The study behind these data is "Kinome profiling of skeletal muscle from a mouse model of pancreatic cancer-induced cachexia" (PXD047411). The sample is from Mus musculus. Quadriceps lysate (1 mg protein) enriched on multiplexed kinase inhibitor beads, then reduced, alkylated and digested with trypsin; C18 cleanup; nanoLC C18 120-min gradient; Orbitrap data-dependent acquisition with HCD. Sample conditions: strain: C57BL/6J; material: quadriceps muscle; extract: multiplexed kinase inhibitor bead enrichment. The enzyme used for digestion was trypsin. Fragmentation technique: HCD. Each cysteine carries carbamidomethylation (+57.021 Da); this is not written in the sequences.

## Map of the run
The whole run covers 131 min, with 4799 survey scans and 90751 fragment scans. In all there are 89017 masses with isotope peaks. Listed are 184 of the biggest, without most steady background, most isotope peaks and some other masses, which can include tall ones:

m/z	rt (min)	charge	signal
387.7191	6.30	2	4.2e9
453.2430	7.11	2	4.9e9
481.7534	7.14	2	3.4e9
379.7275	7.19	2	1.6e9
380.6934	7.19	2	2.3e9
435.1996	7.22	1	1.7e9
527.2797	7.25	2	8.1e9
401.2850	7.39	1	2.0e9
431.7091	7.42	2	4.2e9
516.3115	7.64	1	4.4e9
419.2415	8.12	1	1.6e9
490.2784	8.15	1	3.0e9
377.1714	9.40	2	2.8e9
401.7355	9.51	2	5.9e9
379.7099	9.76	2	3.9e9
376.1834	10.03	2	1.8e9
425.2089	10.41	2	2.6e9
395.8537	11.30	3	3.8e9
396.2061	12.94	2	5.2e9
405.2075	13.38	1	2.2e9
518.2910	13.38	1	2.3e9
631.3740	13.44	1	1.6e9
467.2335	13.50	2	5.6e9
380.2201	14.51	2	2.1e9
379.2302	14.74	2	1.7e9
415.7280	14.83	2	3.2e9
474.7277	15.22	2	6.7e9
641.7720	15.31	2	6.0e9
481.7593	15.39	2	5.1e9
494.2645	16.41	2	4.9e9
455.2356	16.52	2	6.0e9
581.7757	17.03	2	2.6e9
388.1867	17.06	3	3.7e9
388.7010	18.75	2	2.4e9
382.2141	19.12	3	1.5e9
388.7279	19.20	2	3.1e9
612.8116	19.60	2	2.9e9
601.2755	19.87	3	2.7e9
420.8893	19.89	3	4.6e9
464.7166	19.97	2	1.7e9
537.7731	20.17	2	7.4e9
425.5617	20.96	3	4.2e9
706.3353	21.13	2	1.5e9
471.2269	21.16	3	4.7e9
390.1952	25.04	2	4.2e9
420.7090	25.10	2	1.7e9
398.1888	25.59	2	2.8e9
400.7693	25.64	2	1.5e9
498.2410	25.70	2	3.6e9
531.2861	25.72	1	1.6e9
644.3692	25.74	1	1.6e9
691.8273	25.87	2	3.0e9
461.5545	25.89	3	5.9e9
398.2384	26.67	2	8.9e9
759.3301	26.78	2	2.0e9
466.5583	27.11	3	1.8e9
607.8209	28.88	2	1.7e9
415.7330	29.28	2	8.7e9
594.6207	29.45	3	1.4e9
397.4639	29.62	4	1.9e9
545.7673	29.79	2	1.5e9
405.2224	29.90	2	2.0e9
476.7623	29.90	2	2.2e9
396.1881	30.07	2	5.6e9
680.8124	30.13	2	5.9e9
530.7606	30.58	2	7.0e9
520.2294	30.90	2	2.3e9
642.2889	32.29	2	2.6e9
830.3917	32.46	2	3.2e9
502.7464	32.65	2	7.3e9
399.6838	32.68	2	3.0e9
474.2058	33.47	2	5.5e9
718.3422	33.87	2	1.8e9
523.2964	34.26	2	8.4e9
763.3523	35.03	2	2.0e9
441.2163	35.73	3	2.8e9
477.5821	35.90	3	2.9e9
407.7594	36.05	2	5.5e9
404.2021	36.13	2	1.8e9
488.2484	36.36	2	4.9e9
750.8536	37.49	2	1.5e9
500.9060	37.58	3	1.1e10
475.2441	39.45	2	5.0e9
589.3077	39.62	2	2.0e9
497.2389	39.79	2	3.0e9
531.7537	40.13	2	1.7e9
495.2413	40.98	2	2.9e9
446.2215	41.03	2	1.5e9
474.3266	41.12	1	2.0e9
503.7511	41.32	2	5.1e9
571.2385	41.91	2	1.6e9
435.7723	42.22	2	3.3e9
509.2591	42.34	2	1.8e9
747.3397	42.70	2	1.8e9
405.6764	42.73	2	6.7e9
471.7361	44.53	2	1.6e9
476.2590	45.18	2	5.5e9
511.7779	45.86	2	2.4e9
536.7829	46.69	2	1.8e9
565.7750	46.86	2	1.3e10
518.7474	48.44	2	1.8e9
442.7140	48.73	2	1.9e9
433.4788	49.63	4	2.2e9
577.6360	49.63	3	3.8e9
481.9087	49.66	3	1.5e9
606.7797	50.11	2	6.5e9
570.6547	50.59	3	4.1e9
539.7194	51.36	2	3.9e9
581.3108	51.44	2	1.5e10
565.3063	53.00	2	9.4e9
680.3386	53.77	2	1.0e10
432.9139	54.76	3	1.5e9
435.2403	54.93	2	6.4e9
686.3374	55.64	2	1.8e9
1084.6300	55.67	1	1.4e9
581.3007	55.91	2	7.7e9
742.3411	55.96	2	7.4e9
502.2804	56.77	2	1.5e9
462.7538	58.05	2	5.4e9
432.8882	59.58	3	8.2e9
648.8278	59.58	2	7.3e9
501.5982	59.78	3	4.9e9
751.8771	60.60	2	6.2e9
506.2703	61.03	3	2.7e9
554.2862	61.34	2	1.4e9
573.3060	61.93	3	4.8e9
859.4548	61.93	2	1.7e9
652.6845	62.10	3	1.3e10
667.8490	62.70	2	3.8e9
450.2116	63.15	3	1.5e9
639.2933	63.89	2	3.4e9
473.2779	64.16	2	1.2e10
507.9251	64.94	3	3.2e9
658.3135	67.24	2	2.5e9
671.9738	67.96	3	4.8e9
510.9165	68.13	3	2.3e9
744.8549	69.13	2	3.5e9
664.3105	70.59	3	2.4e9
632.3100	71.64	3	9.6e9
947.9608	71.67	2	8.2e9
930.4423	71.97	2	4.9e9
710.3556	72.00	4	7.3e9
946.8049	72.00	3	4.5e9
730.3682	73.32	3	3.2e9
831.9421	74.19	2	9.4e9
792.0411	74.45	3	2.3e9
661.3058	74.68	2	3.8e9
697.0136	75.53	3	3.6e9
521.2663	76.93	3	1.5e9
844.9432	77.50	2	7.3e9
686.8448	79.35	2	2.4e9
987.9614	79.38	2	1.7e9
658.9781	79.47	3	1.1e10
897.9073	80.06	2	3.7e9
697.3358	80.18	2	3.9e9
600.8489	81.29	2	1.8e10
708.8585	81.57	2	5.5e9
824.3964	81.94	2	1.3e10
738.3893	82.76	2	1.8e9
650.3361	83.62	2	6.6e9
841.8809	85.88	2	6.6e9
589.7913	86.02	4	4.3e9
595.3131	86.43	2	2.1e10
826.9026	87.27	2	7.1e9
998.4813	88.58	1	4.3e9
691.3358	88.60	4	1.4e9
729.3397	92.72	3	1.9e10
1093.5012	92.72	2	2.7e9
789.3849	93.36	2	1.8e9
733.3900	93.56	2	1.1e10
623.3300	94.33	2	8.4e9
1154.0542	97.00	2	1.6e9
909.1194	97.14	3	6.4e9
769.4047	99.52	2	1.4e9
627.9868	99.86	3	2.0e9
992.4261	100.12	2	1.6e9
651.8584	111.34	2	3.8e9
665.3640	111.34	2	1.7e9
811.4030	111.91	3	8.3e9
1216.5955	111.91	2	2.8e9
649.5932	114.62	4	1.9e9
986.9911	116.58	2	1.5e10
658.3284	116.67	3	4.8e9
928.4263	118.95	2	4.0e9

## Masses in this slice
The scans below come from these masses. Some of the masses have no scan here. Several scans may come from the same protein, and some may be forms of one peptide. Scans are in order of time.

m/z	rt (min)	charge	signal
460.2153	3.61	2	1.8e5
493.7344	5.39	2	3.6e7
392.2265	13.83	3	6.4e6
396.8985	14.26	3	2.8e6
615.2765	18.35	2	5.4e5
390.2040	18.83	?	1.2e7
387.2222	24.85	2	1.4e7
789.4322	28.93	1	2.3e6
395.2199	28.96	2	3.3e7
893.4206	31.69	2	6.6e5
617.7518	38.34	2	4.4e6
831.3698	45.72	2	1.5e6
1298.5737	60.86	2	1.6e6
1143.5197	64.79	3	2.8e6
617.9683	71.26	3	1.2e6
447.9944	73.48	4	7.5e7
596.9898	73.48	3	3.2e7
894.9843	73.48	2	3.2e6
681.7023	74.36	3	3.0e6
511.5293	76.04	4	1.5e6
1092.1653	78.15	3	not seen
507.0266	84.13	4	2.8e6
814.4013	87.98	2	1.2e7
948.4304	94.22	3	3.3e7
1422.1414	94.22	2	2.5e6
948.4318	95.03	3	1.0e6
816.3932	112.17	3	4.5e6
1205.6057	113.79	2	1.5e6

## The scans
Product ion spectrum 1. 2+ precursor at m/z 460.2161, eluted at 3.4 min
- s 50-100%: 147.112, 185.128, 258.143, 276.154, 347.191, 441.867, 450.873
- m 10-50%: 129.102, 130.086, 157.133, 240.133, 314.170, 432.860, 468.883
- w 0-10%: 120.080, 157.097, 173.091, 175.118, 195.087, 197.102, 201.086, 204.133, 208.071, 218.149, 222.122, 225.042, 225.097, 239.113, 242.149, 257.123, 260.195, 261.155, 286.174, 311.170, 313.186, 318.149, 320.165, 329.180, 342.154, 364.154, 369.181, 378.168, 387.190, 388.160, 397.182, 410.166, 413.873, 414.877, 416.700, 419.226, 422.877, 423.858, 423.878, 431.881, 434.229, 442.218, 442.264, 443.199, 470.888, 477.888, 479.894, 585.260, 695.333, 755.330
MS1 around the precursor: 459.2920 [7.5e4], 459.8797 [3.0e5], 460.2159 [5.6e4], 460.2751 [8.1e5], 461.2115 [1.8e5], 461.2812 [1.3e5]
Fragment assignments:
mz,ion
147.11,y1 +K
276.15,y2 +E
695.33,y5 +YQQ
416.70,y6^2 +H
225.10,b2 +SH
388.16,b3 +Y
129.10,y1-18
130.09,y1-17
258.14,y2-18
387.19,y3-17
197.10,a2
What it could be: {"SHYQQEK": 0.95}
Source protein: Myomesin-1 (Myom1, Q62234)

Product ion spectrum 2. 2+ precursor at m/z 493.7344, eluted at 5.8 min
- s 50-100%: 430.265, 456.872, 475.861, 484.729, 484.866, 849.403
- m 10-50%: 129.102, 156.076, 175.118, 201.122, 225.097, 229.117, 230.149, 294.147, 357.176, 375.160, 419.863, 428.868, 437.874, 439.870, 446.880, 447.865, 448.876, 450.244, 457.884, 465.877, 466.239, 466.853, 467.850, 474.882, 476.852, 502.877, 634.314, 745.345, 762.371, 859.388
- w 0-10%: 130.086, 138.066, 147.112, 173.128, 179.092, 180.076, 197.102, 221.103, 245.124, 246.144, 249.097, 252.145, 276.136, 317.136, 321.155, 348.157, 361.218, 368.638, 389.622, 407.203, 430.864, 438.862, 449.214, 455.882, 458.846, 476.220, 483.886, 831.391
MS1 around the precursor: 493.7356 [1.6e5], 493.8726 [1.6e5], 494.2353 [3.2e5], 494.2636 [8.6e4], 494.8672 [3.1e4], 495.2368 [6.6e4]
Fragment assignments:
mz,ion
175.12,y1 +R
361.22,y3 +VS
634.31,y6 +GSE
762.37,y7 +Q
849.40,y8 +S
225.10,b2 +HS
245.12,y2-17
745.35,y7-17
831.39,y8-18
197.10,a2
484.73,p-18^2
What it could be: {"HSQGSEVSR": 0.99}
Source protein: Myomesin-1 (Myom1, Q62234)

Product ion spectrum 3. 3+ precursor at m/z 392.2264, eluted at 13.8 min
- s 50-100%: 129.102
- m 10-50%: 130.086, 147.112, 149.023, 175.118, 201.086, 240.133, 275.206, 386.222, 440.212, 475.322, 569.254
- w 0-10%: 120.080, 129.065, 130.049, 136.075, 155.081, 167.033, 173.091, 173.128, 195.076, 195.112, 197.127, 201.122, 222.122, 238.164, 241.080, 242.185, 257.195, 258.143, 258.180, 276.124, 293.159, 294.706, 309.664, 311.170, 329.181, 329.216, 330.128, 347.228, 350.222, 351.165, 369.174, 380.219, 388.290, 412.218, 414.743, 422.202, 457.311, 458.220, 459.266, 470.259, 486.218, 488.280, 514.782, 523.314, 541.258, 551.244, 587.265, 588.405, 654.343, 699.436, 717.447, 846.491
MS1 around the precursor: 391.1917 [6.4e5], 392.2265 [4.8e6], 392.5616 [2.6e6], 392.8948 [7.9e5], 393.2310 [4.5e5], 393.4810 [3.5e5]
Fragment assignments:
mz,ion
147.11,y1 +K
275.21,y2 +K
388.29,y3 +L
475.32,y4 +S
238.16,y4^2
588.41,y5 +L
294.71,y5^2
717.45,y6 +E
846.49,y7 +E
459.27,y8^2 +A
523.31,y9^2 +K
258.14,b2 +EK
329.18,b3 +A
458.22,b4 +E
587.27,b5 +E
514.78,b9^2
129.10,y1-18
130.09,y1-17
257.20,y2-18
258.18,y2-17
457.31,y4-18
699.44,y6-18
350.22,y6-18^2
414.74,y7-18^2
240.13,b2-18
311.17,b3-18
440.21,b4-18
569.25,b5-18
386.22,p-18^3
173.09,int. AE-28
173.13,int. LS-28
201.09,int. AE
201.12,int. LS
242.19,int. LK
329.22,int. SLK
330.13,int. AEE
What it could be: {"EKAEELSLKK": 0.99}
Source protein: Myomesin-1 (Myom1, Q62234)

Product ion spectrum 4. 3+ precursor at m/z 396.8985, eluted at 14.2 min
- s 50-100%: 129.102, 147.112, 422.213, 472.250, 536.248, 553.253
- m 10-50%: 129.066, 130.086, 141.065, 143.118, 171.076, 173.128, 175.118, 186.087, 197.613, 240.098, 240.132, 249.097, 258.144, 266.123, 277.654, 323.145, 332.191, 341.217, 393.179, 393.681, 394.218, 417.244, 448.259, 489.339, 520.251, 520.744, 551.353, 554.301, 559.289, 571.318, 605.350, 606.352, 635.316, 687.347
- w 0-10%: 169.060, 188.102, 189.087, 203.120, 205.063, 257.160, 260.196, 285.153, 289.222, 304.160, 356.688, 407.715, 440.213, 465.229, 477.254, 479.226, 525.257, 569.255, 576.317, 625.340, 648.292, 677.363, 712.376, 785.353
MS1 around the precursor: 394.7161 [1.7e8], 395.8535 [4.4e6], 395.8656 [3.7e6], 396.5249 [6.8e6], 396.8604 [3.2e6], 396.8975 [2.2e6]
Fragment assignments:
mz,ion
147.11,y1 +K
289.22,y2 +K[+14.0157]
489.34,y4 +SL
258.14,b2 +EK
129.10,y1-18
130.09,y1-17
240.13,b2-18
440.21,b4-18
569.26,b5-18
What it could be: {"EKAEELSLK[+14.0157]K": 0.40}
Source protein: Myomesin-1 (Myom1, Q62234), if the peptide is right

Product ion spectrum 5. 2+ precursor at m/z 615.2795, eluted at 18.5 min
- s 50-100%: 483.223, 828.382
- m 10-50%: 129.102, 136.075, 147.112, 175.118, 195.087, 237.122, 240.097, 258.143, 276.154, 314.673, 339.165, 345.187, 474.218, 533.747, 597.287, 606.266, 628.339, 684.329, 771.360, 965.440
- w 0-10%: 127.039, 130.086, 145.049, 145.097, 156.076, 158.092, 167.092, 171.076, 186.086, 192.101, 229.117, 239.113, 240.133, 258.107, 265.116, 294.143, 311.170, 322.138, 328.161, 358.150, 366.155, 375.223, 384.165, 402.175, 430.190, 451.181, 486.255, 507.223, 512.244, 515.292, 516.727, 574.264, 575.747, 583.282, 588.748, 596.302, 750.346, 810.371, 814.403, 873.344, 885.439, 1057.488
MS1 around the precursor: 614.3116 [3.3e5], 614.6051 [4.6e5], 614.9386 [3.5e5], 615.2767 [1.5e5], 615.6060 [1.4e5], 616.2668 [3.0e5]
Fragment assignments:
mz,ion
175.12,y1 +R
512.24,y4 +YSS
583.28,y5 +A
684.33,y6 +T
771.36,y7 +S
828.38,y8 +G
965.44,y9 +H
483.22,y9^2
533.75,y10^2 +T
265.12,b2 +YT
402.18,b3 +H
158.09,y1-17
810.37,y8-18
474.22,y9-18^2
384.17,b3-18
237.12,a2
167.09,int. HG-28
195.09,int. HG
239.11,int. TH
322.14,int. AYS
136.08,imm(Y)
What it could be: {"YTHGSTAYSSR": 0.99}
Source protein: Myomesin-1 (Myom1, Q62234)

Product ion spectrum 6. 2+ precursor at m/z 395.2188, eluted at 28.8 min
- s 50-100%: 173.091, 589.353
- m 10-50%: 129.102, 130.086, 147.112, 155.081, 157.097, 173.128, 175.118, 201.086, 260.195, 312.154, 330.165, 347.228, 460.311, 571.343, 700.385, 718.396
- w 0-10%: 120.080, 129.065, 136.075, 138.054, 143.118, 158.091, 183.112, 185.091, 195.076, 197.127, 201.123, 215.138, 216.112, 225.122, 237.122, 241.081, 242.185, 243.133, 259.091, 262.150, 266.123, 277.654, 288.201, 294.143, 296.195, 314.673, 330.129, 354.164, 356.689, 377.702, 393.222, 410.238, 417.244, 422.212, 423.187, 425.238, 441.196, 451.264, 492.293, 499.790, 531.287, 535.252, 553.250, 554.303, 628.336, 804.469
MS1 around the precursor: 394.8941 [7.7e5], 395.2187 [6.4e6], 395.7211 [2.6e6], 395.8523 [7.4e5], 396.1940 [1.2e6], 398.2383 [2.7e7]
Fragment assignments:
mz,ion
147.11,y1 +K
260.20,y2 +L
347.23,y3 +S
460.31,y4 +L
589.35,y5 +E
718.40,y6 +E
201.09,b2 +AE
330.13,b3 +E
129.10,y1-18
130.09,y1-17
242.19,y2-18
571.34,y5-18
700.39,y6-18
173.09,a2
173.13,int. LS-28
183.11,int. LS-18
201.12,int. LS
215.14,int. EL-28
225.12,int. EL-18
241.08,int. EE-18
243.13,int. EL
259.09,int. EE
312.15,int. ELS-18
330.17,int. ELS
What it could be: {"AEELSLK": 0.99}
Source protein: Myomesin-1 (Myom1, Q62234)

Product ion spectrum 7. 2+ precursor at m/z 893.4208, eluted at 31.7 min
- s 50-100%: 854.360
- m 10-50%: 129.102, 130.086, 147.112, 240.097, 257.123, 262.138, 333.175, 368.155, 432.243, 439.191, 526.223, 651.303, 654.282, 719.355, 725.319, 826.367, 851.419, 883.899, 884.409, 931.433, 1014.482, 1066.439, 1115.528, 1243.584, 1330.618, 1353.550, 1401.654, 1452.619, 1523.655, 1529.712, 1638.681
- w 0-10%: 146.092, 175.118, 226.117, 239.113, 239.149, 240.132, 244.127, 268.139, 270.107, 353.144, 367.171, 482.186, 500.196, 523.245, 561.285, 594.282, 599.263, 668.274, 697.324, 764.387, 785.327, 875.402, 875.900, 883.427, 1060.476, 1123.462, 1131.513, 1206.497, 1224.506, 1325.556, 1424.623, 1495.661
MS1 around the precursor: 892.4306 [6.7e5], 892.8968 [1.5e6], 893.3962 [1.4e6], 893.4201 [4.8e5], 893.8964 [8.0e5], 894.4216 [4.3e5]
Fragment assignments:
mz,ion
175.12,y1 +R
523.25,y5
594.28,y6 +A
651.30,y7 +G
764.39,y8 +L
851.42,y9 +S
1014.48,y10 +Y
1115.53,y11 +T
1243.58,y12 +Q
1330.62,y13 +S
1401.65,y14 +A
1529.71,y15 +Q
257.12,b2 +QQ
239.11,b2-18
240.10,b2-17
367.17,b3-18
368.16,b3-17
439.19,b4-17
526.22,b5-17
654.28,b6-17
884.41,p-18^2
What it could be: {"QQQASQTYSLGASSSSR": 0.99}
Source protein: Myomesin-1 (Myom1, Q62234)

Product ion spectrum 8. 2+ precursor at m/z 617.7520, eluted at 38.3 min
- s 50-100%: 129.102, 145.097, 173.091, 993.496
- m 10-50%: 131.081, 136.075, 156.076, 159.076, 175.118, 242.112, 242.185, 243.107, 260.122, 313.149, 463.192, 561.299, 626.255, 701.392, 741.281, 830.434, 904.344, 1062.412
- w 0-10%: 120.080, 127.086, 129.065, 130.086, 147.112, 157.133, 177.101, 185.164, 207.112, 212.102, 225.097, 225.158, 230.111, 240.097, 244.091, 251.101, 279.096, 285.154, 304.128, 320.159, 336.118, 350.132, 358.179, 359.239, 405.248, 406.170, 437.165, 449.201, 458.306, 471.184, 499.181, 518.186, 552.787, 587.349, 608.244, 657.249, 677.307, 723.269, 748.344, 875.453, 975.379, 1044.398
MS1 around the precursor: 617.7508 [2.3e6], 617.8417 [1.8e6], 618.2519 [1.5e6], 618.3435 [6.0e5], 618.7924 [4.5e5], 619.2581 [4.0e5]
Fragment assignments:
mz,ion
156.08,y1 +H
243.11,y2 +S
406.17,y3 +Y
463.19,y4 +G
626.26,y5 +Y
741.28,y6 +D
904.34,y7 +Y
975.38,y8 +A
1062.41,y9 +S
173.09,b2 +TA
260.12,b3 +S
225.10,y2-18
608.24,y5-18
723.27,y6-18
1044.40,y9-18
242.11,b3-18
313.15,b4-18
145.10,a2
131.08,int. AS-28
159.08,int. AS
212.10,int. ASA-18
230.11,int. ASA
251.10,int. YS
279.10,int. YD
336.12,int. DYG
350.13,int. AYD
437.17,int. SAYD
471.18,int. YGYS
499.18,int. YDYG
136.08,imm(Y)
What it could be: {"TASAYDYGYSH": 0.99}
Source protein: Myomesin-1 (Myom1, Q62234)

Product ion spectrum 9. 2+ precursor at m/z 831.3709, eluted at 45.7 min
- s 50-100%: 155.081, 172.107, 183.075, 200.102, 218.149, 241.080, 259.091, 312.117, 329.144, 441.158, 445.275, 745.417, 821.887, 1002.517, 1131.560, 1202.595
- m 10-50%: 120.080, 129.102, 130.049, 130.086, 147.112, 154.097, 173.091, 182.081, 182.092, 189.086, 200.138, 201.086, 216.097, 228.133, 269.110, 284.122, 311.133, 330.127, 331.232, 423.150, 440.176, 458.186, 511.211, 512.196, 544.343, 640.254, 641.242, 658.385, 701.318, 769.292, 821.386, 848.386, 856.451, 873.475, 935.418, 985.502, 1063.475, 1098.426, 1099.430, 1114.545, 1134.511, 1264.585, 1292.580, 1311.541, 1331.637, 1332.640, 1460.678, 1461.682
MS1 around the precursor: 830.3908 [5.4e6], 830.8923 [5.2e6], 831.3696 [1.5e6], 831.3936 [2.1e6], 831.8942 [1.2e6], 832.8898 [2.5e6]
Fragment assignments:
mz,ion
182.08,y1 +Y
269.11,y2 +S
701.32,b6
848.39,b7 +F
935.42,b8 +S
1063.48,b9 +Q
1134.51,b10 +A
1292.58,b12 +SA
1264.59,a12
120.08,imm(F)
What it could be: {"RQESEAFSQASATSY": 0.90}
Source protein: Myomesin-1 (Myom1, Q62234)

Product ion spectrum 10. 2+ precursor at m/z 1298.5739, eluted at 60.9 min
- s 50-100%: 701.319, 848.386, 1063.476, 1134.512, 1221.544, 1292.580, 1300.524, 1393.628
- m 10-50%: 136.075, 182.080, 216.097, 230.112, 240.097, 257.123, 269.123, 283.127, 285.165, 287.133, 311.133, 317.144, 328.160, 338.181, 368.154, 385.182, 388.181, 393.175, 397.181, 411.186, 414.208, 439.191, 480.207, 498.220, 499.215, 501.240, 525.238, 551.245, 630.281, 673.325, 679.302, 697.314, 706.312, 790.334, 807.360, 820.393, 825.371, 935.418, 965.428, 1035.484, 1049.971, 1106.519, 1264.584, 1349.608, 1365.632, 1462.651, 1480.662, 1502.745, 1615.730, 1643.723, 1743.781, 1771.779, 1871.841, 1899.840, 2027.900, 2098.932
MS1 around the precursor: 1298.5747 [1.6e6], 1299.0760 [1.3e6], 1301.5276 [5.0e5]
Relative to scan 9, this peptide measures about 934.41 Da heavier. The peaks in common include that scan's b6, b7, b8, b9, b10, b12 and y1.
Fragment assignments:
mz,ion
182.08,y1 +Y
283.13,y2 +T
411.19,y3 +Q
498.22,y4 +S
697.31,y6 +QA
825.37,y7 +Q
1462.65,y13
285.17,b2 +RQ
414.21,b3 +E
501.24,b4 +S
630.28,b5 +E
701.32,b6 +A
848.39,b7 +F
935.42,b8 +S
1063.48,b9 +Q
1134.51,b10 +A
1221.54,b11 +S
1292.58,b12 +A
1393.63,b13 +T
1480.66,b14 +S
1643.72,b15 +Y
1771.78,b16 +Q
1899.84,b17 +Q
2027.90,b18 +Q
2098.93,b19 +A
1049.97,b19^2
393.18,y3-18
480.21,y4-18
551.25,y5-18
679.30,y6-18
807.36,y7-18
397.18,b3-17
673.33,a6
820.39,a7
1035.48,a9
1106.52,a10
1264.58,a12
1365.63,a13
1615.73,a15
1743.78,a16
1871.84,a17
216.10,int. SQ
230.11,int. QT
257.12,int. QQ
269.12,int. SQA-18
287.13,int. SQA
317.14,int. SQT
328.16,int. QQA
385.18,int. QQQ
388.18,int. ASQT
136.08,imm(Y)
What it could be: {"RQESEAFSQASATSYQQQASQTY": 0.99}
Source protein: Myomesin-1 (Myom1, Q62234)

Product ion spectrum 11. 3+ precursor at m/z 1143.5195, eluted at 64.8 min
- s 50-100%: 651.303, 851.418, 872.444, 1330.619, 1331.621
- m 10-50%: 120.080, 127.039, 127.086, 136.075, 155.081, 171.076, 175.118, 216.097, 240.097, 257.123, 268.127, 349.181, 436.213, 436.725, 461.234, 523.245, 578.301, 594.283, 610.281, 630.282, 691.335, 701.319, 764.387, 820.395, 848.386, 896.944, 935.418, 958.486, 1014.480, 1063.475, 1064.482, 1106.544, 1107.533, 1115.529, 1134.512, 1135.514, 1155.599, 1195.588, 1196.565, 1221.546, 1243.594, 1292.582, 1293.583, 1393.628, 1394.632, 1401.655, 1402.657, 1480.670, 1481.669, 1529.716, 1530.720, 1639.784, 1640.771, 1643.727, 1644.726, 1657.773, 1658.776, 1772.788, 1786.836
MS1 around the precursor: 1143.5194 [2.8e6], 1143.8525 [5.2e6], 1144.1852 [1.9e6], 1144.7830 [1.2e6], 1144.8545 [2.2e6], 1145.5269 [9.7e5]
Relative to scan 10, this peptide measures about 832.40 Da heavier. Shared peaks include scan 10's b8, b9, b10, b11, b12, b13, b14 and b15. Shifted by that mass: scan 10's y1 to 1014.48 (y10 here), y2 to 1115.53 (y11 here), y3 to 1243.59 (y12 here), y4 to 1330.62 (y13 here), y6 to 1529.72 (y15 here).
Fragment assignments:
mz,ion
175.12,y1 +R
349.18,y3 +SS
436.21,y4 +S
523.25,y5 +S
594.28,y6 +A
651.30,y7 +G
764.39,y8 +L
851.42,y9 +S
1014.48,y10 +Y
1115.53,y11 +T
1243.59,y12 +Q
1330.62,y13 +S
1401.66,y14 +A
1529.72,y15 +Q
1657.77,y16 +Q
630.28,b5
701.32,b6 +A
848.39,b7 +F
935.42,b8 +S
1063.48,b9 +Q
1134.51,b10 +A
1221.55,b11 +S
1292.58,b12 +A
1393.63,b13 +T
1480.67,b14 +S
1643.73,b15 +Y
820.40,a7
216.10,int. SQ
257.12,int. QQ
120.08,imm(F)
136.08,imm(Y)
1064.48,b9 13C
1135.51,b10 13C
1293.58,b12 13C
1331.62,y13 13C
1394.63,b13 13C
1402.66,y14 13C
1481.67,b14 13C
1530.72,y15 13C
1644.73,b15 13C
1658.78,y16 13C
What it could be: {"RQESEAFSQASATSYQQQASQTYSLGASSSSR": 0.99}
Source protein: Myomesin-1 (Myom1, Q62234)

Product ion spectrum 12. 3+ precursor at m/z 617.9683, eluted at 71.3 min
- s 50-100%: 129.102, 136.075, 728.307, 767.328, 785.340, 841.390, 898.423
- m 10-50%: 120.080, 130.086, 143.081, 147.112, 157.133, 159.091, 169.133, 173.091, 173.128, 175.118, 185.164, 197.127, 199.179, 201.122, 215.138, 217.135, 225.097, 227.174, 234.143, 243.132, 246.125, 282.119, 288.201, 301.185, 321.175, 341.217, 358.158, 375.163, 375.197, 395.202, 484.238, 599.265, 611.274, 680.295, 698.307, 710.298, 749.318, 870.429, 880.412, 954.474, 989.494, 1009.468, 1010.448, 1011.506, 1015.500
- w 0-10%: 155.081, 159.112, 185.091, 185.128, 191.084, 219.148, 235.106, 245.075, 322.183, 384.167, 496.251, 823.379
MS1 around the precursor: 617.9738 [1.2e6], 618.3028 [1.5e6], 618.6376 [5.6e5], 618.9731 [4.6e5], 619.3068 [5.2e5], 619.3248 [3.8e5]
Fragment assignments:
mz,ion
147.11,y1 +K
234.14,y2 +S
321.18,y3 +S
484.24,y4 +Y
599.27,y5 +D
728.31,y6 +E
841.39,y7 +L
954.47,y8 +L
225.10,b2 +SH
282.12,b3 +G
395.20,b4 +L
496.25,b5 +T
611.27,b6 +D
698.31,b7 +S
785.34,b8 +S
898.42,b9 +L
1011.51,b10 +L
129.10,y1-18
130.09,y1-17
710.30,y6-18
823.38,y7-18
680.30,b7-18
767.33,b8-18
384.17,b8-18^2
880.41,b9-18
870.43,a9
173.13,int. SL-28
197.13,int. LT-18
199.18,int. LL-28
201.12,int. SL
215.14,int. LT
227.17,int. LL
243.13,int. LE
245.08,int. ED
358.16,int. LED
136.08,imm(Y)
What it could be: {"SHGLTDSSLLLEDYSSK": 0.99}
Source protein: Myomesin-1 (Myom1, Q62234)

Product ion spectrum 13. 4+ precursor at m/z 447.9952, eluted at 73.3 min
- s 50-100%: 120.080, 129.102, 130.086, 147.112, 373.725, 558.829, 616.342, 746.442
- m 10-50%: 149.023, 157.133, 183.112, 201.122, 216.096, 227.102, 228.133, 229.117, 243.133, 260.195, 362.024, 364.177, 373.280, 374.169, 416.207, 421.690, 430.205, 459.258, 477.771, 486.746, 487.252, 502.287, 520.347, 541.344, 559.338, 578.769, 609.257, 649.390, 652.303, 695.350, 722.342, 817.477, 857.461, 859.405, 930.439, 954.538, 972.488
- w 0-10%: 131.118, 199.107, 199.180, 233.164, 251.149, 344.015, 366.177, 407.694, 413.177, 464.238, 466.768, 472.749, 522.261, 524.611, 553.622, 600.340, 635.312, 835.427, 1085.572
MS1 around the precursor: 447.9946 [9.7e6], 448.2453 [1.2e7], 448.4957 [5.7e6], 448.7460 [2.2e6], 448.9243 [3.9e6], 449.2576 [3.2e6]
Fragment assignments:
mz,ion
147.11,y1 +K
260.20,y2 +I
373.28,y3 +I
520.35,y4 +F
649.39,y5 +E
746.44,y6 +P
373.73,y6^2
817.48,y7 +A
954.54,y8 +H
477.77,y8^2
228.13,b2 +LN
609.26,b5 +EDH
722.34,b6 +L
835.43,b7 +L
972.49,b8 +H
486.75,b8^2
522.26,b9^2 +A
635.31,b11^2 +PE
129.10,y1-18
130.09,y1-17
199.11,int. PE-28
227.10,int. PE
251.15,int. HL
366.18,int. DHL
374.17,int. PEF
487.25,int. PEFI
600.34,int. PEFII
120.08,imm(F)
What it could be: {"LNEDHLLHAPEFIIK": 0.99}
Source protein: Myomesin-1 (Myom1, Q62234)

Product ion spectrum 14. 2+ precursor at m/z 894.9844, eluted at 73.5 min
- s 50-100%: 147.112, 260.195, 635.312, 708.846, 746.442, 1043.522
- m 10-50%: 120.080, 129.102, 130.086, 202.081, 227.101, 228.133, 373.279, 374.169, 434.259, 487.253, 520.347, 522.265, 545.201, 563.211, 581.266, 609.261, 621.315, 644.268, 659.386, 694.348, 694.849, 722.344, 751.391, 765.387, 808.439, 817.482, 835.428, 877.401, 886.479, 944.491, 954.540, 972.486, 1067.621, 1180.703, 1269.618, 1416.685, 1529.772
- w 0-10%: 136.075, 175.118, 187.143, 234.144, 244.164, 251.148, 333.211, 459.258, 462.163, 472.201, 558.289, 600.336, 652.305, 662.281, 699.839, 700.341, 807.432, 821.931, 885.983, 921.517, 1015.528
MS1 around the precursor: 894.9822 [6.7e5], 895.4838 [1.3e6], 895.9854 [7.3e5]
The same neutral mass as scan 13, in a different charge state and at about the same time. The peaks in common include scan 13's b11^2, y1, y2, y3, y4, y6, y7 and y8.
Fragment assignments:
mz,ion
147.11,y1 +K
260.20,y2 +I
373.28,y3 +I
520.35,y4 +F
746.44,y6 +PE
817.48,y7 +A
954.54,y8 +H
1067.62,y9 +L
1180.70,y10 +L
659.39,y11^2 +H
228.13,b2 +LN
472.20,b4 +ED
609.26,b5 +H
722.34,b6 +L
835.43,b7 +L
972.49,b8 +H
1043.52,b9 +A
522.27,b9^2
1269.62,b11 +PE
635.31,b11^2
1416.69,b12 +F
708.85,b12^2
1529.77,b13 +I
765.39,b13^2
821.93,b14^2 +I
129.10,y1-18
130.09,y1-17
699.84,b12-18^2
581.27,a5
694.35,a6
807.43,a7
944.49,a8
1015.53,a9
885.98,p-18^2
227.10,int. PE
251.15,int. HL
374.17,int. PEF
487.25,int. PEFI
600.34,int. PEFII
120.08,imm(F)
700.34,b12-18^2 13C
886.48,p-18^2 13C
What it could be: {"LNEDHLLHAPEFIIK": 0.99}
Source protein: Myomesin-1 (Myom1, Q62234)

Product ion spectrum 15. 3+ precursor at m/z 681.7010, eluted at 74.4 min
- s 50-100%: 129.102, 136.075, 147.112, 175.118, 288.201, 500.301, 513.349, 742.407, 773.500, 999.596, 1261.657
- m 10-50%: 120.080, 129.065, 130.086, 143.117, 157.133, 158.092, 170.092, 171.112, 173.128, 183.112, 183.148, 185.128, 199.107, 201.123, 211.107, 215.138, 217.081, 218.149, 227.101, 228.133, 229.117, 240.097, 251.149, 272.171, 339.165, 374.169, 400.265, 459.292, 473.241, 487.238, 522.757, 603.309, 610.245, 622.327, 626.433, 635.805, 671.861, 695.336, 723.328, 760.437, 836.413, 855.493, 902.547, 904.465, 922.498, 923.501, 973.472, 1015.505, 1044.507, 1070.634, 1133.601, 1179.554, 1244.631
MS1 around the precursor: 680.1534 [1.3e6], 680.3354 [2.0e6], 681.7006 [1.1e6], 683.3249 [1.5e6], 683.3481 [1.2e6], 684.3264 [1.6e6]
Fragment assignments:
mz,ion
175.12,y1 +R
272.17,y2 +P
400.27,y3 +K
513.35,y4 +I
626.43,y5 +I
773.50,y6 +F
902.55,y7 +E
999.60,y8 +P
500.30,y8^2
1070.63,y9 +A
229.12,b2 +LN[+0.9840]
610.25,b5 +EDH
723.33,b6 +L
836.41,b7 +L
973.47,b8 +H
487.24,b8^2
1044.51,b9 +A
522.76,b9^2
635.81,b11^2 +PE
158.09,y1-17
211.11,b2-18
201.12,a2
695.34,a6
374.17,int. PEF
120.08,imm(F)
What it could be: {"LN[+0.9840]EDHLLHAPEFIIKPR": 0.80}
Source protein: Myomesin-1 (Myom1, Q62234), if the peptide is right

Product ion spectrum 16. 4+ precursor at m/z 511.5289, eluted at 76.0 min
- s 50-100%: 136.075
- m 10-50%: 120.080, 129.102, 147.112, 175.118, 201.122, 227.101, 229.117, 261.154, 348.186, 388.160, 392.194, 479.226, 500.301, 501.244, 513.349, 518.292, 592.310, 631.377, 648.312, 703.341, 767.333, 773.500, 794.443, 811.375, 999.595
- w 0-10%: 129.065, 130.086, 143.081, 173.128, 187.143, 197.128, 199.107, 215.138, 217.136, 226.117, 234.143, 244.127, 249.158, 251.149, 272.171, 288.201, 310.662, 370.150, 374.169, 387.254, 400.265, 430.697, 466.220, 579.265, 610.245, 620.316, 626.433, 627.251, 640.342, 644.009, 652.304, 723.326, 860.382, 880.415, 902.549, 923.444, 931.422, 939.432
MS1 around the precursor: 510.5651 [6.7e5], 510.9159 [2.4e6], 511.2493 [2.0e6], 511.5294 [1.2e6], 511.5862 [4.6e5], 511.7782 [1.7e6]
Fragment assignments:
mz,ion
175.12,y1 +R
272.17,y2 +P
400.27,y3 +K
513.35,y4 +I
626.43,y5 +I
773.50,y6 +F
387.25,y6^2
902.55,y7 +E
999.60,y8 +P
500.30,y8^2
644.01,y16^3
229.12,b2 +LN[+0.9840]
610.25,b5 +EDH
723.33,b6 +L
201.12,a2
374.17,int. PEF
120.08,imm(F)
What it could be: {"LN[+0.9840]EDHLLHAPEFIIKPR": 0.98}
Source protein: Myomesin-1 (Myom1, Q62234)

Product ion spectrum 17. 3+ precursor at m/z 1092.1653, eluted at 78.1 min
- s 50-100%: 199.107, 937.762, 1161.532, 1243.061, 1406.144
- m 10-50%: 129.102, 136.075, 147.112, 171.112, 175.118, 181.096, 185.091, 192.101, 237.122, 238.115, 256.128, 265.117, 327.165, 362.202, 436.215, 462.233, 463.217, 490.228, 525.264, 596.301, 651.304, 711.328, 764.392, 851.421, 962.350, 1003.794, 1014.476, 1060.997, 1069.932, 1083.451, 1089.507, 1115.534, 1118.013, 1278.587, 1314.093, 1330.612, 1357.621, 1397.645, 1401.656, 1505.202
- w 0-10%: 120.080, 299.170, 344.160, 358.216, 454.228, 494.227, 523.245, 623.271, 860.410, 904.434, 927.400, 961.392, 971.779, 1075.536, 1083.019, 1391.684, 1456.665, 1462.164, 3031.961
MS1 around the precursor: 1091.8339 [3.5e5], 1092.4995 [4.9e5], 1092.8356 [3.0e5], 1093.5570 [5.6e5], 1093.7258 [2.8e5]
Fragment assignments:
mz,ion
175.12,y1 +R
436.22,y4 +SSS
523.25,y5 +S
651.30,y7 +GA
764.39,y8 +L
851.42,y9 +S
1014.48,y10 +Y
1115.53,y11 +T
1330.61,y13 +SQ
1401.66,y14 +A
961.39,b9-17
120.08,imm(F)
136.08,imm(Y)
What it could be: {"QESEAFSQASATSYQQQASQTYSLGASSSSR as its M+2 isotope": 0.80}
Source protein: Myomesin-1 (Myom1, Q62234), if the peptide is right

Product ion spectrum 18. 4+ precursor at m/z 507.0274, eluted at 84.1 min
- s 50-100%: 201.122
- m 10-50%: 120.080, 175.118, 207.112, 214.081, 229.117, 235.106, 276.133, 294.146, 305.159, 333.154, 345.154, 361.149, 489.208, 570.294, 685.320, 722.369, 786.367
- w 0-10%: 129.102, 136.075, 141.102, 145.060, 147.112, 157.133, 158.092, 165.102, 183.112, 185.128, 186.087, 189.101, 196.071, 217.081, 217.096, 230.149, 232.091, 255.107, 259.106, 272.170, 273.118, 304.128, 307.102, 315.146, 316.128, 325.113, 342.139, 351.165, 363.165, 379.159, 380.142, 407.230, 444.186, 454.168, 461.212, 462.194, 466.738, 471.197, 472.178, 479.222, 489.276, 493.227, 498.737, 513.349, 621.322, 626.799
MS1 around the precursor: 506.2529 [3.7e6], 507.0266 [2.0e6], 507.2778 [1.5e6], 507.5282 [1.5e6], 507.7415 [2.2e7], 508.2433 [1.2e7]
Fragment assignments: no ion series assigned
What it could be: unassigned

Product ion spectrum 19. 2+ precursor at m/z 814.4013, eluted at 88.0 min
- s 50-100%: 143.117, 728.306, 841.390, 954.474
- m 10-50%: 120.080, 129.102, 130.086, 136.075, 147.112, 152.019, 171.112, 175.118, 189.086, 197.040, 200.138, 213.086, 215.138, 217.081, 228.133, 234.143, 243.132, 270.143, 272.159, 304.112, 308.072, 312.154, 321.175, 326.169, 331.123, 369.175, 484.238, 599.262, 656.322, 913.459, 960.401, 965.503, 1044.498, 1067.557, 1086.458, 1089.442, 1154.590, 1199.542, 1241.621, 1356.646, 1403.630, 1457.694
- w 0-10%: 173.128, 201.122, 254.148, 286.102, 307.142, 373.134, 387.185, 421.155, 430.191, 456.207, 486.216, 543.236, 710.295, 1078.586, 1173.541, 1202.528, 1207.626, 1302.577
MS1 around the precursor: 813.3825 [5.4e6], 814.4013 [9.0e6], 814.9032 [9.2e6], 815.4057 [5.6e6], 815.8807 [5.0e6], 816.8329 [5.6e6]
Compared with scan 12, the neutral mass is about 224.10 Da lighter. The peaks in common include that scan's y1, y2, y3, y4, y5, y6, y7 and y8. Moved by the same mass: that scan's b4 to 171.11 (b2 here), b5 to 272.16 (b3 here), b6 to 387.19 (b4 here).
Fragment assignments:
mz,ion
147.11,y1 +K
234.14,y2 +S
321.18,y3 +S
484.24,y4 +Y
599.26,y5 +D
728.31,y6 +E
841.39,y7 +L
954.47,y8 +L
1067.56,y9 +L
1154.59,y10 +S
1241.62,y11 +S
1356.65,y12 +D
1457.69,y13 +T
171.11,b2 +GL
272.16,b3 +T
387.19,b4 +D
129.10,y1-18
130.09,y1-17
710.30,y6-18
254.15,b3-18
369.18,b4-18
456.21,b5-18
543.24,b6-18
656.32,b7-18
143.12,a2
173.13,int. SL-28
189.09,int. TD-28
201.12,int. SL
215.14,int. LT
217.08,int. TD
243.13,int. LE
286.10,int. TDS-18
304.11,int. TDS
136.08,imm(Y)
What it could be: {"GLTDSSLLLEDYSSK": 0.99}
Source protein: Myomesin-1 (Myom1, Q62234)

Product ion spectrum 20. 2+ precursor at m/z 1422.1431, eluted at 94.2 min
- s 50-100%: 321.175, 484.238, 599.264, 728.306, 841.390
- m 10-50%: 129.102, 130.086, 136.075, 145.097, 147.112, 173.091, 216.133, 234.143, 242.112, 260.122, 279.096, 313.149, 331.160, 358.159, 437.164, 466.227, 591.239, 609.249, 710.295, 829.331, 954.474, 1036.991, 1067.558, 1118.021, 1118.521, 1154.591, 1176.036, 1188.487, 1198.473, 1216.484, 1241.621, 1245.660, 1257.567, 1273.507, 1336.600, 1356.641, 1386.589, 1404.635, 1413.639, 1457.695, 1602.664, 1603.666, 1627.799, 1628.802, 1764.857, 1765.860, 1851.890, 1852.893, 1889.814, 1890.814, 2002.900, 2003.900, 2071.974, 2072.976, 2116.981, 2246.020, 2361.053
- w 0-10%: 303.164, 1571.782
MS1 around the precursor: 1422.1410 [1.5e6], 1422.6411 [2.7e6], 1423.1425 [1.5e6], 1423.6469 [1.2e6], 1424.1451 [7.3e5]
Compared with scan 12, the neutral mass is about 991.39 Da heavier. The peaks in common include scan 12's y1, y2, y3, y4, y5, y6, y7 and y8. Shifted by that mass: scan 12's b2 to 1216.48 (b11 here), b3 to 1273.51 (b12 here), b4 to 1386.59 (b13 here), b6 to 1602.66 (b15 here), b9 to 1889.81 (b18 here).
Fragment assignments:
mz,ion
147.11,y1 +K
234.14,y2 +S
321.18,y3 +S
484.24,y4 +Y
599.26,y5 +D
728.31,y6 +E
841.39,y7 +L
954.47,y8 +L
1067.56,y9 +L
1154.59,y10 +S
1241.62,y11 +S
1356.64,y12 +D
1457.70,y13 +T
1627.80,y15 +GL
1764.86,y16 +H
1851.89,y17 +S
2071.97,y19 +GY
1118.02,y20^2 +Y
173.09,b2 +TA
260.12,b3 +S
331.16,b4 +A
609.25,b6 +YD
829.33,b8 +YG
1216.48,b11 +YSH
1273.51,b12 +G
1386.59,b13 +L
1602.66,b15 +TD
1889.81,b18 +SSL
2002.90,b19 +L
129.10,y1-18
130.09,y1-17
216.13,y2-18
303.16,y3-18
466.23,y4-18
710.30,y6-18
242.11,b3-18
313.15,b4-18
591.24,b6-18
1198.47,b11-18
145.10,a2
1188.49,a11
1413.64,p-17^2
279.10,int. YD
358.16,int. LED
437.16,int. SAYD
136.08,imm(Y)
1118.52,y20^2 13C
1603.67,b15 13C
1628.80,y15 13C
1765.86,y16 13C
1852.89,y17 13C
1890.81,b18 13C
2003.90,b19 13C
2072.98,y19 13C
What it could be: {"TASAYDYGYSHGLTDSSLLLEDYSSK": 0.99}
Source protein: Myomesin-1 (Myom1, Q62234)

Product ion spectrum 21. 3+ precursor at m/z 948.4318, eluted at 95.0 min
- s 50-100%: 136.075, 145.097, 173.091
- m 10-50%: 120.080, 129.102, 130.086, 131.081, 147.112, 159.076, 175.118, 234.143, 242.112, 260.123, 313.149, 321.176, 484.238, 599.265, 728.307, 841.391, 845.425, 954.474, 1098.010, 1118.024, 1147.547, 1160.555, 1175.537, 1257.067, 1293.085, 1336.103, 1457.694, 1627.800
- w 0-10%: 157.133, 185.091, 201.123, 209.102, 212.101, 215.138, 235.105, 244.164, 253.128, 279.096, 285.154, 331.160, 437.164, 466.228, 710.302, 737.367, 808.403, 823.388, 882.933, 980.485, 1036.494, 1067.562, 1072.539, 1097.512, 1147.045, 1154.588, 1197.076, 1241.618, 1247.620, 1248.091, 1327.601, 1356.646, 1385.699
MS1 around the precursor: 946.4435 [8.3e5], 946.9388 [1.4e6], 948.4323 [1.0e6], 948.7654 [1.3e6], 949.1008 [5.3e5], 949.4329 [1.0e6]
The same neutral mass as scan 20, in a different charge state. Recurring here: scan 20's y8, y9, y10, y11, y12, y13, y15 and y20^2.
Fragment assignments:
mz,ion
147.11,y1 +K
234.14,y2 +S
321.18,y3 +S
484.24,y4 +Y
599.27,y5 +D
728.31,y6 +E
841.39,y7 +L
954.47,y8 +L
1067.56,y9 +L
1154.59,y10 +S
1241.62,y11 +S
1356.65,y12 +D
1457.69,y13 +T
1627.80,y15 +GL
882.93,y16^2 +H
1036.49,y19^2 +GYS
1118.02,y20^2 +Y
1175.54,y21^2 +D
1257.07,y22^2 +Y
1336.10,y24^2 +SA
173.09,b2 +TA
260.12,b3 +S
331.16,b4 +A
129.10,y1-18
130.09,y1-17
466.23,y4-18
710.30,y6-18
823.39,y7-18
242.11,b3-18
313.15,b4-18
145.10,a2
131.08,int. AS-28
159.08,int. AS
201.12,int. SL
215.14,int. LT
235.11,int. AY
279.10,int. YD
437.16,int. SAYD
136.08,imm(Y)
What it could be: {"TASAYDYGYSHGLTDSSLLLEDYSSK": 0.99}
Source protein: Myomesin-1 (Myom1, Q62234)

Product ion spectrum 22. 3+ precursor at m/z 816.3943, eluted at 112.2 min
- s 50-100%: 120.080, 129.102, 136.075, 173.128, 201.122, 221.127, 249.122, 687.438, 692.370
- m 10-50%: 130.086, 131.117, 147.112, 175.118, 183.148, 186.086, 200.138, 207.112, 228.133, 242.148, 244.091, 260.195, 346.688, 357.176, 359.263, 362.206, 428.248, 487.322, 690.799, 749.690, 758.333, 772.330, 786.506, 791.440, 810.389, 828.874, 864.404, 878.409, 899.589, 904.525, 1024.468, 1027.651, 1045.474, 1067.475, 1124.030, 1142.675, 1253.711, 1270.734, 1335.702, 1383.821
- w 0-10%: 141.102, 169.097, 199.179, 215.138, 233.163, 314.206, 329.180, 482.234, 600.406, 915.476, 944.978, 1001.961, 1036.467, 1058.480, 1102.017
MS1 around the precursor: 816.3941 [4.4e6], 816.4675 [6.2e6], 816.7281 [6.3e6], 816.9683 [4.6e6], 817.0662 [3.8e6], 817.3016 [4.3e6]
Fragment assignments:
mz,ion
175.12,y1 +R
482.23,y4 +YSG
692.37,y6 +PI
346.69,y6^2
791.44,y7 +V
904.53,y8 +L
1335.70,y12
1124.03,y21^2
749.69,y21^3
201.12,b2 +SL
314.21,b3 +L
1058.48,y20-18^2
173.13,a2
810.39,p-18^3
136.08,imm(Y)
What it could be: {"SLLSGEETGSLPGNYLVPIYSGR and a calcium ion in place of two protons (+37.947 Da), position not fixed by the fragments": 0.40}
Source protein: Myomesin-1 (Myom1, Q62234), if the peptide is right

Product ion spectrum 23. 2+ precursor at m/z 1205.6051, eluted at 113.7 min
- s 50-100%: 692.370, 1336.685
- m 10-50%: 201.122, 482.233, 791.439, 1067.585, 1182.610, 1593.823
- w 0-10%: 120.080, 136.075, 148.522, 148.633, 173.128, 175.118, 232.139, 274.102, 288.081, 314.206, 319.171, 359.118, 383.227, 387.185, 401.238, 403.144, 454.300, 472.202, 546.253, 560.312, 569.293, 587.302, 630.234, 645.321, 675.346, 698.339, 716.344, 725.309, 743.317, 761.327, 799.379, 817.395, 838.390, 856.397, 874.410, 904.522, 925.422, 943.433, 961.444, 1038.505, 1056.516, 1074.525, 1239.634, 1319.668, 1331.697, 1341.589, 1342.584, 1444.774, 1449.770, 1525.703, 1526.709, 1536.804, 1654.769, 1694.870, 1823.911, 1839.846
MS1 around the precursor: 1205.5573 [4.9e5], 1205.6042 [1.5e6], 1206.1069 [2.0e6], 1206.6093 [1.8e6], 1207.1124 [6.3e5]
Fragment assignments:
mz,ion
175.12,y1 +R
232.14,y2 +G
319.17,y3 +S
482.23,y4 +Y
692.37,y6 +PI
791.44,y7 +V
904.52,y8 +L
1067.59,y9 +Y
1182.61,y10 +N[+0.9840]
1239.63,y11 +G
1336.69,y12 +P
1449.77,y13 +L
1536.80,y14 +S
1593.82,y15 +G
1694.87,y16 +T
1823.91,y17 +E
201.12,b2 +SL
314.21,b3 +L
401.24,b4 +S
587.30,b6 +GE
716.34,b7 +E
817.40,b8 +T
874.41,b9 +G
961.44,b10 +S
1074.53,b11 +L
675.35,y6-17
1319.67,y12-17
383.23,b4-18
569.29,b6-18
698.34,b7-18
799.38,b8-18
856.40,b9-18
943.43,b10-18
1056.52,b11-18
173.13,a2
274.10,int. SGE
387.19,int. LSGE
403.14,int. SGEE
546.25,int. PGN[+0.9840]YL
645.32,int. PGN[+0.9840]YLV
136.08,imm(Y)
What it could be: {"SLLSGEETGSLPGN[+0.9840]YLVPIYSGR": 0.99}
Source protein: Myomesin-1 (Myom1, Q62234)

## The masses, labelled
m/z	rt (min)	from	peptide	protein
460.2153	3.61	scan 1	SHYQQEK	Myom1
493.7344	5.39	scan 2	HSQGSEVSR	Myom1
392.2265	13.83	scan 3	EKAEELSLKK	Myom1
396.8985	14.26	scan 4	EKAEELSLK[+14.0157]K (only a guess)	Myom1, if the peptide is right
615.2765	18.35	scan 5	YTHGSTAYSSR	Myom1
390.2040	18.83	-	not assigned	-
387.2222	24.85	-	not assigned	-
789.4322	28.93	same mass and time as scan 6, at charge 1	AEELSLK	Myom1
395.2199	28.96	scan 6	AEELSLK	Myom1
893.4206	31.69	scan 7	QQQASQTYSLGASSSSR	Myom1
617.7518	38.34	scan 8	TASAYDYGYSH	Myom1
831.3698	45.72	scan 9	RQESEAFSQASATSY	Myom1
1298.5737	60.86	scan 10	RQESEAFSQASATSYQQQASQTY	Myom1
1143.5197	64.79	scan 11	RQESEAFSQASATSYQQQASQTYSLGASSSSR	Myom1
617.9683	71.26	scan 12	SHGLTDSSLLLEDYSSK	Myom1
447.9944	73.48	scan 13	LNEDHLLHAPEFIIK	Myom1
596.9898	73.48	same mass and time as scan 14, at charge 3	LNEDHLLHAPEFIIK	Myom1
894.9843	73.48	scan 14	LNEDHLLHAPEFIIK	Myom1
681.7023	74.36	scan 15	LN[+0.9840]EDHLLHAPEFIIKPR (uncertain)	Myom1, if the peptide is right
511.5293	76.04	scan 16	LN[+0.9840]EDHLLHAPEFIIKPR	Myom1
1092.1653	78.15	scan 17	QESEAFSQASATSYQQQASQTYSLGASSSSR as its M+2 isotope (uncertain)	Myom1, if the peptide is right
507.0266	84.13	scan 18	not assigned	-
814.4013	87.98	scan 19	GLTDSSLLLEDYSSK	Myom1
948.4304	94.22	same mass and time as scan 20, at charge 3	TASAYDYGYSHGLTDSSLLLEDYSSK	Myom1
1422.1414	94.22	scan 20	TASAYDYGYSHGLTDSSLLLEDYSSK	Myom1
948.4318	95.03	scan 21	TASAYDYGYSHGLTDSSLLLEDYSSK	Myom1
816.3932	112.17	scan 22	SLLSGEETGSLPGNYLVPIYSGR, carrying a calcium ion in place of two protons (+37.947 Da) at an undetermined site (only a guess)	Myom1, if the peptide is right
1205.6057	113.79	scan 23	SLLSGEETGSLPGN[+0.9840]YLVPIYSGR	Myom1

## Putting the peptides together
- Scans 1, 2, 3, 5, 6, 7, 8, 9, 10, 11, 12, 13, 14, 16, 19, 20, 21 and 23: 16 peptides of Myomesin-1 (Myom1, Q62234). These scans cover residues 27-33, 39-49, 55-95, 97-122, 133-155, 228-237 and 249-265 of its 1667 residues. Scans 4, 15, 17 and 22 may belong here too.